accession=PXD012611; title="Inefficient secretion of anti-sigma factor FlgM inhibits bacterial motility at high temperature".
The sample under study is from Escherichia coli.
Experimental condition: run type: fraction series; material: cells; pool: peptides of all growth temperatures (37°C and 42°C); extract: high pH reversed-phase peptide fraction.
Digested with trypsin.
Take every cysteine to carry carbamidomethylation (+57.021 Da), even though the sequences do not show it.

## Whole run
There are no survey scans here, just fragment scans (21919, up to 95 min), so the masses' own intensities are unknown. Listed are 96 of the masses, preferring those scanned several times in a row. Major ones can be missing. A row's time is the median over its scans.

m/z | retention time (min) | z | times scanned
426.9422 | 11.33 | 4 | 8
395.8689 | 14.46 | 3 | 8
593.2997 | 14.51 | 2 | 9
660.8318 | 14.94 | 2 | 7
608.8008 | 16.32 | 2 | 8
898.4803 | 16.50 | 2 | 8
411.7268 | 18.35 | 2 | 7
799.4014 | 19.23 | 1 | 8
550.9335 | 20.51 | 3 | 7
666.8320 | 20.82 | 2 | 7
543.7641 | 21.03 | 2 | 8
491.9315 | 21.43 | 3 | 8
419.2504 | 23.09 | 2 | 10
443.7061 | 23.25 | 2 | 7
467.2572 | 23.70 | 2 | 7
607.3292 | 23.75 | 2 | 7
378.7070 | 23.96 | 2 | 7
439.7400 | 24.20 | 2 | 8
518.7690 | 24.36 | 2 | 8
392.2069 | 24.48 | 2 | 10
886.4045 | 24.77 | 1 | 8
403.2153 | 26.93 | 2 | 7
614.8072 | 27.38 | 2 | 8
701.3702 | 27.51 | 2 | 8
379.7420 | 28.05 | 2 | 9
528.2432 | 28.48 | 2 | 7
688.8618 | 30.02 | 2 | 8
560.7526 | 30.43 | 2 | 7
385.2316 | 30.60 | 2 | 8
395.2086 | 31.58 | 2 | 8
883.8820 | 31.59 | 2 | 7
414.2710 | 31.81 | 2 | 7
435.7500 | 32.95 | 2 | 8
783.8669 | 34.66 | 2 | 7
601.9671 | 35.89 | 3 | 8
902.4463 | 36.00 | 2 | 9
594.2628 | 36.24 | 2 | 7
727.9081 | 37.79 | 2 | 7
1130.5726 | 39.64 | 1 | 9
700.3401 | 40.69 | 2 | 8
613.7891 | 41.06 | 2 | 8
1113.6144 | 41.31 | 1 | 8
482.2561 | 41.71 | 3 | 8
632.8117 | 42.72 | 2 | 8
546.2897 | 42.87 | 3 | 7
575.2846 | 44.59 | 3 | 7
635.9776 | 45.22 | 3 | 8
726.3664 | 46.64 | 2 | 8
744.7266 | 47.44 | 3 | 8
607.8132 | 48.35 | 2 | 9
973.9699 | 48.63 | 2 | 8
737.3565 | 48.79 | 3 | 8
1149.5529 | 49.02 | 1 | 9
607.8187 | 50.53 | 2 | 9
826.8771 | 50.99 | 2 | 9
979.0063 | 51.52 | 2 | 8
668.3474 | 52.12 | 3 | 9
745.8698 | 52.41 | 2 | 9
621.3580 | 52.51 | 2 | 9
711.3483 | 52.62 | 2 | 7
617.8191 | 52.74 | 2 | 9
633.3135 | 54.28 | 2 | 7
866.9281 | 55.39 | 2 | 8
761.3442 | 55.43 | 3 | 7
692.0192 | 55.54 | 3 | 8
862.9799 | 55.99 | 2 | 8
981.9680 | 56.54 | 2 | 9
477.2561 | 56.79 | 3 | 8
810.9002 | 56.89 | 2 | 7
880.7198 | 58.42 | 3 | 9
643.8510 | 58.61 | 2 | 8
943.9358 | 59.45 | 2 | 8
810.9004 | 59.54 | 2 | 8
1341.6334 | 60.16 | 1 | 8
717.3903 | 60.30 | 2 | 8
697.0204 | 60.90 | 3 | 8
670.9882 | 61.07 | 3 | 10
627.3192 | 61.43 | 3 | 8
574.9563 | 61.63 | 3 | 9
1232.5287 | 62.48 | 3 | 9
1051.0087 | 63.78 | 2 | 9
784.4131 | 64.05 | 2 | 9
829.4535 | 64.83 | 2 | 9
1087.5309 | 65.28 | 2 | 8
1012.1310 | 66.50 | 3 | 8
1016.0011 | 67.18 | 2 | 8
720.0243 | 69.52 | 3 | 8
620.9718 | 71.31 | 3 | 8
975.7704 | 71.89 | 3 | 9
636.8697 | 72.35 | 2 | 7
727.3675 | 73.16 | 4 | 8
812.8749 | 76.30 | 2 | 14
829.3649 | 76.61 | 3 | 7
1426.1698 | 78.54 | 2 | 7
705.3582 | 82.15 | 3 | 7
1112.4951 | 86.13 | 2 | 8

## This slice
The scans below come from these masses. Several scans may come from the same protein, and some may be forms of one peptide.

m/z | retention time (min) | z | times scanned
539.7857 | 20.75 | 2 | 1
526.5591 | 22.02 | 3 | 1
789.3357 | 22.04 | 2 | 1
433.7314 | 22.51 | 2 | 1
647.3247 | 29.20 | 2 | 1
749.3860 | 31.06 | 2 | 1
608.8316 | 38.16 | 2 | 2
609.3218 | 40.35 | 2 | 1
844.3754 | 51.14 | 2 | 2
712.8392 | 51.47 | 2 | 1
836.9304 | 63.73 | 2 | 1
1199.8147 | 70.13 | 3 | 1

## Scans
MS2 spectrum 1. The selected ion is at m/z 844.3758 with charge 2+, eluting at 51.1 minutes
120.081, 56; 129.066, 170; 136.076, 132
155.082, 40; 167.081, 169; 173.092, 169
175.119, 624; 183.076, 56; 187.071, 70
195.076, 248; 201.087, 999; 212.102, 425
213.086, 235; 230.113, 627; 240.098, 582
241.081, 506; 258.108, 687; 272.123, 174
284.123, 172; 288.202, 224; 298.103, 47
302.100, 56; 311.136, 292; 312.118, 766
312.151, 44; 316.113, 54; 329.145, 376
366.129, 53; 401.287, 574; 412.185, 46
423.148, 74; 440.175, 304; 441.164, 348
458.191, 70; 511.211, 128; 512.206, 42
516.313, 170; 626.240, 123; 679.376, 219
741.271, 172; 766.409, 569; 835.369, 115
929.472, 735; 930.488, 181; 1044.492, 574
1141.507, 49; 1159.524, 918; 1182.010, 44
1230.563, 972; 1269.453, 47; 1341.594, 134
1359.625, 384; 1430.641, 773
Best candidate: QEAEADDYSYDLLR, very strong, 99%
From: Metalloprotease LoiP (loiP, P25894)
Assigned peaks: imm(Y) at 136.076, internal-EA-CO at 173.092, y1 at 175.119, internal-EA-H2O at 183.076, internal-AD at 187.071, internal-EA at 201.087, a2 at 230.113, b2-H2O at 240.098, b2-NH3 at 241.081, b2 at 258.108, internal-AEA at 272.123, y2 at 288.202, internal-EAD-H2O at 298.103, internal-ADD at 302.100, b3-H2O at 311.136, b3-NH3 at 312.118, internal-EAD at 316.113, b3 at 329.145, internal-DYS at 366.129, y3 at 401.287, b4-H2O at 440.175, b4-NH3 at 441.164, b4 at 458.191, b5-H2O at 511.211, y4 at 516.313, b6-H2O at 626.240, y5 at 679.376, b7-H2O at 741.271, y6 at 766.409, p-H2O++ at 835.369, y7 at 929.472, y8 at 1044.492, y9-H2O at 1141.507, y9 at 1159.524, y10 at 1230.563, b11-H2O at 1269.453, y11-H2O at 1341.594, y12 at 1430.641

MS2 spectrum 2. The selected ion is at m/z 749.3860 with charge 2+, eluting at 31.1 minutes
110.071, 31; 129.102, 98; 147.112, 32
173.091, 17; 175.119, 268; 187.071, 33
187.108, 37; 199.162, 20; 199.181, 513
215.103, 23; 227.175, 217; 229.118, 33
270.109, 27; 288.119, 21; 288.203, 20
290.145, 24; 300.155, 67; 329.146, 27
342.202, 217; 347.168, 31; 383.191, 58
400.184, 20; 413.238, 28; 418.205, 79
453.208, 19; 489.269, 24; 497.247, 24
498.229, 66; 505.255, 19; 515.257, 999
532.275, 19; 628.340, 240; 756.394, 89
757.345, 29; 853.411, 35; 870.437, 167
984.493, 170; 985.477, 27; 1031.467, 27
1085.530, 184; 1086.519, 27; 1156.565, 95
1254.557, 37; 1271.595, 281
Best candidate: ILDATNNQLPQDR, very strong, 99%
From: Chaperone protein FimC (fimC, P31697)
Assigned peaks: internal-AT at 173.091, y1 at 175.119, internal-DA at 187.071, a2 at 199.181, b2 at 227.175, internal-LD at 229.118, internal-DAT-H2O at 270.109, internal-DAT at 288.119, y2 at 290.145, internal-LDA at 300.155, b3 at 342.202, b4 at 413.238, y3 at 418.205, y4-H2O at 497.247, y4-NH3 at 498.229, y4 at 515.257, y6 at 756.394, b8-NH3 at 853.411, b8 at 870.437, y8 at 984.493, y9 at 1085.530, y10 at 1156.565, y11-NH3 at 1254.557, y11 at 1271.595

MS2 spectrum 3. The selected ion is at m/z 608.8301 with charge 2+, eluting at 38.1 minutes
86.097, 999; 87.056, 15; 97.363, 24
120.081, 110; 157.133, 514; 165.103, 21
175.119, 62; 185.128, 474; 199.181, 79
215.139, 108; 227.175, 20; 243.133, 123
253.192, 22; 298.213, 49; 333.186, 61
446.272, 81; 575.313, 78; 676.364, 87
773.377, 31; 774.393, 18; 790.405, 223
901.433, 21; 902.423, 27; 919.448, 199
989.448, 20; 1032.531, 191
Best candidate: ALLENTELSAR, very strong, 99%
From: ATP-dependent protease subunit HslV (hslV, P0A7C0)
Assigned peaks: imm(L/I) at 86.097, imm(N) at 87.056, a2 at 157.133, y1 at 175.119, b2 at 185.128, internal-LL-CO at 199.181, internal-LE-CO at 215.139, internal-LL at 227.175, internal-LE at 243.133, b3 at 298.213, y3 at 333.186, y4 at 446.272, y5 at 575.313, y6 at 676.364, y7-NH3 at 773.377, y7 at 790.405, y8-H2O at 901.433, y8-NH3 at 902.423, y8 at 919.448, y9 at 1032.531

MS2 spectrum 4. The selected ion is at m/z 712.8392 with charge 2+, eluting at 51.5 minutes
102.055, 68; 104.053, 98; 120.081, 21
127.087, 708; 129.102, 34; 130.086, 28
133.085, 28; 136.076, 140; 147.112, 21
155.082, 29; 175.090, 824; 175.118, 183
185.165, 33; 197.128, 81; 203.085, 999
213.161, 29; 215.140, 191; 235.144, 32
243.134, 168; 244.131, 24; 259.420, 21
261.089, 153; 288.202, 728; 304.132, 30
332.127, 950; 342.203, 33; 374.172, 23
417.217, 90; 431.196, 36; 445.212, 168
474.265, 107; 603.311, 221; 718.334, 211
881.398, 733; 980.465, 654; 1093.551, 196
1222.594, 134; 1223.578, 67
Best candidate: AMEIVYDEADLR, very strong, 99%
From: Carbamoyl phosphate synthase large chain (carB, P63737)
Assigned peaks: imm(E) at 102.055, imm(M) at 104.053, imm(Y) at 136.076, a2 at 175.090, y1 at 175.118, internal-IV-CO at 185.165, b2 at 203.085, internal-IV at 213.161, internal-EI-CO at 215.140, internal-EI at 243.134, internal-ME at 261.089, y2 at 288.202, a3 at 304.132, b3 at 332.127, internal-EIV at 342.203, internal-MEI at 374.172, a4 at 417.217, b4 at 445.212, y4 at 474.265, y5 at 603.311, y6 at 718.334, y7 at 881.398, y8 at 980.465, y9 at 1093.551, y10 at 1222.594

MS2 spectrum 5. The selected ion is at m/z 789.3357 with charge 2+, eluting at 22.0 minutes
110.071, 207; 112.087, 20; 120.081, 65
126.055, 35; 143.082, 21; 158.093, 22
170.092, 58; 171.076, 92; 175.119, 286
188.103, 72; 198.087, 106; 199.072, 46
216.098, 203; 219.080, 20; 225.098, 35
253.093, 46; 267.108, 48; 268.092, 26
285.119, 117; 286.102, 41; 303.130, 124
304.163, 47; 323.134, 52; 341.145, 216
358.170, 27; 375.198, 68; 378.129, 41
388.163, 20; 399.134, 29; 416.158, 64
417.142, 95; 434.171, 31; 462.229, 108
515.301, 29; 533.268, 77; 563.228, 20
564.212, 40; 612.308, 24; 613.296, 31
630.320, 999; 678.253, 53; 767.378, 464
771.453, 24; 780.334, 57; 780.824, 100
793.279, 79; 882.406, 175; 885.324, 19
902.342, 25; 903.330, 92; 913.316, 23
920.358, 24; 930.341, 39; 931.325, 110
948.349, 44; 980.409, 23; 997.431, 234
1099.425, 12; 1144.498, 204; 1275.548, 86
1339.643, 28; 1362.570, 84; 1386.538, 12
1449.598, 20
Best candidate: QSSMFDDHPASAER, very strong, 99%
From: Metalloprotease LoiP (loiP, P25894)
Assigned peaks: imm(H) at 110.071, imm(R-NH3) at 112.087, imm(F) at 120.081, y1-NH3 at 158.093, y1 at 175.119, a2 at 188.103, b2-H2O at 198.087, b2-NH3 at 199.072, b2 at 216.098, internal-SM at 219.080, internal-DH-CO at 225.098, internal-DH at 253.093, b3-H2O at 285.119, b3-NH3 at 286.102, b3 at 303.130, y2 at 304.163, y3-NH3 at 358.170, y3 at 375.198, internal-FDD at 378.129, b4-H2O at 416.158, b4-NH3 at 417.142, b4 at 434.171, y4 at 462.229, y5 at 533.268, b5-H2O at 563.228, b5-NH3 at 564.212, y6-H2O at 612.308, y6-NH3 at 613.296, y6 at 630.320, b6-H2O at 678.253, y7 at 767.378, p-H2O++ at 780.334, p-NH3++ at 780.824, b7-H2O at 793.279, y8 at 882.406, a8 at 920.358, b8-H2O at 930.341, b8-NH3 at 931.325, b8 at 948.349, y9-NH3 at 980.409, y9 at 997.431, y10 at 1144.498, y11 at 1275.548, y12 at 1362.570, y13 at 1449.598

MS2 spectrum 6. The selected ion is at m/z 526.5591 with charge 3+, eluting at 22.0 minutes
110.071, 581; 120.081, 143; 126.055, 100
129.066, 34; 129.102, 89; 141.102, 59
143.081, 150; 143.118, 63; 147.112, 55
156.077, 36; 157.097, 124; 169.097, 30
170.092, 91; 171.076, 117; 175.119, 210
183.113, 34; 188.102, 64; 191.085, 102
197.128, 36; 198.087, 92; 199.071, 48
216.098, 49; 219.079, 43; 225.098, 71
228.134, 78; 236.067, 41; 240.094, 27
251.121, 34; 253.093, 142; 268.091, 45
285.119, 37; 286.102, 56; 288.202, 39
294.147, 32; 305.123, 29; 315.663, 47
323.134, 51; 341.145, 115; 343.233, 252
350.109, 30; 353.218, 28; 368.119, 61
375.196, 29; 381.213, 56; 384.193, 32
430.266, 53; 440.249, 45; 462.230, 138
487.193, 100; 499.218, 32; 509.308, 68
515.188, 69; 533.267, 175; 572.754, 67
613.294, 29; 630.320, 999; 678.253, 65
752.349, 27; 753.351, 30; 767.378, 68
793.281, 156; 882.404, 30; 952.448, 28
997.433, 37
Same neutral mass as scan 5, at another charge and at about the same time. Shared peaks include that scan's y1, y3, y4, y5, y6, y7, y8 and y9.
Best candidate: QSSMFDDHPASAER, very strong, 99%
From: Metalloprotease LoiP (loiP, P25894)
Assigned peaks: imm(H) at 110.071, imm(F) at 120.081, internal-PA-CO at 141.102, internal-PA at 169.097, y1 at 175.119, y3++ at 188.102, internal-SM-CO at 191.085, b2-H2O at 198.087, b2-NH3 at 199.071, b2 at 216.098, internal-SM at 219.079, internal-DH-CO at 225.098, internal-DH at 253.093, b3-H2O at 285.119, b3-NH3 at 286.102, y6++ at 315.663, internal-DDH at 368.119, y3 at 375.196, y7++ at 384.193, y4 at 462.230, y9++ at 499.218, internal-FDDH at 515.188, y5 at 533.267, y10++ at 572.754, y6-NH3 at 613.294, y6 at 630.320, b6-H2O at 678.253, y7 at 767.378, b7-H2O at 793.281, y8 at 882.404, y9 at 997.433

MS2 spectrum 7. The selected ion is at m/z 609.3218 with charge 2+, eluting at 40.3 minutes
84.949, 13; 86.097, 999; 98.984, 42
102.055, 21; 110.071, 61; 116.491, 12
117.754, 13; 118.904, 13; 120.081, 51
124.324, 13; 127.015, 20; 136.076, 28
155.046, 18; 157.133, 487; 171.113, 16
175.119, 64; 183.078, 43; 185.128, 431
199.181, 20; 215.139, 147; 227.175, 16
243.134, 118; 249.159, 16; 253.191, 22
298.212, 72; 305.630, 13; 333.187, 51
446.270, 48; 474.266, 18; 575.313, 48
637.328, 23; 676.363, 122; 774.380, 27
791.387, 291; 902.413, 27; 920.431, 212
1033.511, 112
Compared with scan 3, the neutral mass is about 0.98 Da heavier. Recurring here: scan 3's b2, b3, y1, y3, y4, y5 and y6. Moved by the same mass: scan 3's y7 to 791.387, y8 to 920.431, y9 to 1033.511.
Best candidate: ALLEN(deam)TELSAR, very strong, 99%
From: ATP-dependent protease subunit HslV (hslV, P0A7C0)
Assigned peaks: imm(L/I) at 86.097, imm(E) at 102.055, a2 at 157.133, y1 at 175.119, b2 at 185.128, internal-LL-CO at 199.181, internal-LE-CO at 215.139, internal-LL at 227.175, internal-LE at 243.134, b3 at 298.212, y3 at 333.187, y4 at 446.270, y5 at 575.313, y6 at 676.363, y7 at 791.387, y8-H2O at 902.413, y8 at 920.431, y9 at 1033.511

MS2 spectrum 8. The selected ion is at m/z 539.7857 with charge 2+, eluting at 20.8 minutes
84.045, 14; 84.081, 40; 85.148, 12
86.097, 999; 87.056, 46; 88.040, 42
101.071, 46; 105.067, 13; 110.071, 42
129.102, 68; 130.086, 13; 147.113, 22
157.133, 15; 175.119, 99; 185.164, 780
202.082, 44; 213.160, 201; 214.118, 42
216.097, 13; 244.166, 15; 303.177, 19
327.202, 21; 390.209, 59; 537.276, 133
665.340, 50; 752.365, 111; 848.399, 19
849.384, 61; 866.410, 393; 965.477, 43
Best candidate: LVNSQFSQR, very strong, 99%
From: Metalloprotease LoiP (loiP, P25894)
Assigned peaks: imm(Q-NH3) at 84.045, imm(L/I) at 86.097, imm(N) at 87.056, imm(Q) at 101.071, y1 at 175.119, a2 at 185.164, internal-NS at 202.082, b2 at 213.160, internal-VN at 214.118, internal-SQ at 216.097, y2 at 303.177, b3 at 327.202, y3 at 390.209, y4 at 537.276, y5 at 665.340, y6 at 752.365, y7-H2O at 848.399, y7-NH3 at 849.384, y7 at 866.410, y8 at 965.477

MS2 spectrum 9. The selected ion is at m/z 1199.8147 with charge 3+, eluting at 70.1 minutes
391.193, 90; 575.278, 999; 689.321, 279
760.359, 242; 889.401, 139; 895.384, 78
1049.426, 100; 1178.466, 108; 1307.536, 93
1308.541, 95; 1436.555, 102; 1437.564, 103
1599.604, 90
Best candidate: VDTCAAEFATDTAYMYSTYEEECEANPSTDR, strong, 90%
From: Carbamoyl phosphate synthase large chain (carB, P63737)
Assigned peaks: y3 at 391.193, y5 at 575.278, y6 at 689.321, y7 at 760.359, y8 at 889.401, y9 at 1049.426, y10 at 1178.466, y12 at 1436.555, y12 13C at 1437.564, y13 at 1599.604

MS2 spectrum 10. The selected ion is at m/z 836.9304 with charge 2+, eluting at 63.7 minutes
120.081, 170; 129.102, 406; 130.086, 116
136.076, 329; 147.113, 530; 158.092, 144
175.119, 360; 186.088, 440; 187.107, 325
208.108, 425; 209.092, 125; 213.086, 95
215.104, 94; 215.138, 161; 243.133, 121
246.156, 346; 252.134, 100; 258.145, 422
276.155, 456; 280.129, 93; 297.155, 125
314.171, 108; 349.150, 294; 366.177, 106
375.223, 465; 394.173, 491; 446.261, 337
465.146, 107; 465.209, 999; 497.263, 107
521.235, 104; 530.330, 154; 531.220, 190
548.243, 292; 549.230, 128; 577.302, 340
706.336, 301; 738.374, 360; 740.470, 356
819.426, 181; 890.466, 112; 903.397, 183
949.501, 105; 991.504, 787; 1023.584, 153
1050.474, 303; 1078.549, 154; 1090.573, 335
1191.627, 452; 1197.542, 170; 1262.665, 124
Best candidate: QPANATVTAIEMAVEK, very strong, 99%
From: Carbamoyl phosphate synthase large chain (carB, P63737)
Assigned peaks: y1-H2O at 129.102, y1-NH3 at 130.086, y1 at 147.113, internal-AN-CO at 158.092, internal-AN at 186.088, b2-H2O at 208.108, b2-NH3 at 209.092, internal-IE-CO at 215.138, internal-IE at 243.133, y2-H2O at 258.145, y2 at 276.155, b3-NH3 at 280.129, b3 at 297.155, internal-AIE at 314.171, y3 at 375.223, b4-NH3 at 394.173, y4 at 446.261, b5-NH3 at 465.209, y5 at 577.302, y6 at 706.336, y7 at 819.426, y8 at 890.466, b10-H2O at 949.501, y9 at 991.504, b11-H2O at 1078.549, y10 at 1090.573, y11 at 1191.627, y12 at 1262.665

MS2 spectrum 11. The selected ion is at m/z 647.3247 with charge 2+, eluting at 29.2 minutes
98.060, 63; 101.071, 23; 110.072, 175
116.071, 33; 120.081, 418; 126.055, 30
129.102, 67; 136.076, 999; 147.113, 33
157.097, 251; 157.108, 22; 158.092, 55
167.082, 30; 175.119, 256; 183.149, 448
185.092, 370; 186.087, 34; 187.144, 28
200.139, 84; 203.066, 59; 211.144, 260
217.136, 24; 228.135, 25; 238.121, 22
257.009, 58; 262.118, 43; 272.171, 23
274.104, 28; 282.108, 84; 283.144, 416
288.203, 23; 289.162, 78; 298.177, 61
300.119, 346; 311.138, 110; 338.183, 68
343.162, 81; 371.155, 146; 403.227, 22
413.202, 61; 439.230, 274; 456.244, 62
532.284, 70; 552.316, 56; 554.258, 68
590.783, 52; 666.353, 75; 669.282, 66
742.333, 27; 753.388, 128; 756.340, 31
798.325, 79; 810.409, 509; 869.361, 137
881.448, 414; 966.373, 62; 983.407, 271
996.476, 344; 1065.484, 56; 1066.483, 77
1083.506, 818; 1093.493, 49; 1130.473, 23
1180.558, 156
Best candidate: LPSDAGSNITYR, very strong, 99%
From: Chaperone protein FimC (fimC, P31697)
Assigned peaks: imm(Y) at 136.076, internal-PS-CO at 157.097, y1-H2O at 157.108, y1-NH3 at 158.092, internal-PS-H2O at 167.082, y1 at 175.119, a2 at 183.149, internal-PS at 185.092, internal-NI-CO at 200.139, internal-SD at 203.066, b2 at 211.144, internal-NI at 228.135, internal-SDA at 274.104, internal-PSD-H2O at 282.108, b3 at 298.177, internal-PSD at 300.119, y2 at 338.183, internal-PSDA at 371.155, b4 at 413.202, y3 at 439.230, y4 at 552.316, y11++ at 590.783, y5 at 666.353, b8 at 742.333, y6 at 753.388, y7 at 810.409, y8 at 881.448, y9 at 996.476, y10-NH3 at 1066.483, y10 at 1083.506, y11 at 1180.558

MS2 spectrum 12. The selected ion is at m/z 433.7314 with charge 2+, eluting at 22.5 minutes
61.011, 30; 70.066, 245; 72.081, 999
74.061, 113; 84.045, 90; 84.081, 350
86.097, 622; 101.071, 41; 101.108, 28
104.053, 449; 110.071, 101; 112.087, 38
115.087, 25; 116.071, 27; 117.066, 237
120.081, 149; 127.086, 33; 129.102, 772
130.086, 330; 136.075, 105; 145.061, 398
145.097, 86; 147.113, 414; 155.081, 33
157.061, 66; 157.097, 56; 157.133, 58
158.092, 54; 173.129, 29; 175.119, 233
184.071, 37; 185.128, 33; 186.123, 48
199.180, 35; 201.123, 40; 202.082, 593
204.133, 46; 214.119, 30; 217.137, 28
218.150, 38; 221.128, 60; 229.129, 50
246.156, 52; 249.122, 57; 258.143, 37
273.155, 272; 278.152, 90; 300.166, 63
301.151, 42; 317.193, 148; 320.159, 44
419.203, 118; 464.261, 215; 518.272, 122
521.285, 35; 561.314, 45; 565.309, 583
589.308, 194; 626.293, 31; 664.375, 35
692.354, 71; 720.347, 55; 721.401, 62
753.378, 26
Best candidate: SGGVTFAAR isolated at M+1, strong, 90%
From: Large ribosomal subunit protein uL4 (rplD, P60725)
Assigned peaks: imm(V) at 72.081, imm(T) at 74.061, imm(R-NH3) at 112.087, a2 at 117.066, imm(F) at 120.081, internal-GV-CO at 129.102, b2 at 145.061, internal-GV at 157.097, y1-NH3 at 158.092, internal-VT-CO at 173.129, y1 at 175.119, b3-H2O at 184.071, internal-VT at 201.123, b3 at 202.082, internal-GGV at 214.119, internal-TF-CO at 221.128, y2-NH3 at 229.129, y2 at 246.156, internal-TF at 249.122, internal-GVT at 258.143, a4 at 273.155, y3-NH3 at 300.166, b4 at 301.151, y3 at 317.193, internal-TFA at 320.159, y4 at 464.261, y5 at 565.309, y6 at 664.375, y7 at 721.401
Likely interfering peptide: RFDVAMK/2 at m/z 433.73, with y1 at 147.113, y2 at 278.152, b3 at 419.203, b4 at 518.272, b5 at 589.308, b6 at 720.347

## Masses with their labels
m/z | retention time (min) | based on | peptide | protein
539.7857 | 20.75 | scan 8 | LVNSQFSQR | loiP
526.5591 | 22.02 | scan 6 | QSSMFDDHPASAER | loiP
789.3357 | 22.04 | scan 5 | QSSMFDDHPASAER | loiP
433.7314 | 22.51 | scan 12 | SGGVTFAAR isolated at M+1 | rplD
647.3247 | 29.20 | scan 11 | LPSDAGSNITYR | fimC
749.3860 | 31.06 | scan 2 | ILDATNNQLPQDR | fimC
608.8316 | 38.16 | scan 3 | ALLENTELSAR | hslV
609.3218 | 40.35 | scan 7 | ALLEN(deam)TELSAR | hslV
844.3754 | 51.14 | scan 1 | QEAEADDYSYDLLR | loiP
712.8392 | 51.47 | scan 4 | AMEIVYDEADLR | carB
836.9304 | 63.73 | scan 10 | QPANATVTAIEMAVEK | carB
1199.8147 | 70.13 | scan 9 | VDTCAAEFATDTAYMYSTYEEECEANPSTDR | carB

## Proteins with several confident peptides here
- Scans 1, 5, 6 and 8: 3 peptides of Metalloprotease LoiP (loiP, P25894). These scans cover residues 179-201 and 225-238 of its 252 residues.
- Scans 2 and 11: 2 peptides of Chaperone protein FimC (fimC, P31697). These scans cover residues 103-115 and 213-224 of its 241 residues.
- Scans 4, 9 and 10: 3 peptides of Carbamoyl phosphate synthase large chain (carB, P63737). These scans cover residues 529-559, 689-704 and 724-735 of its 1073 residues.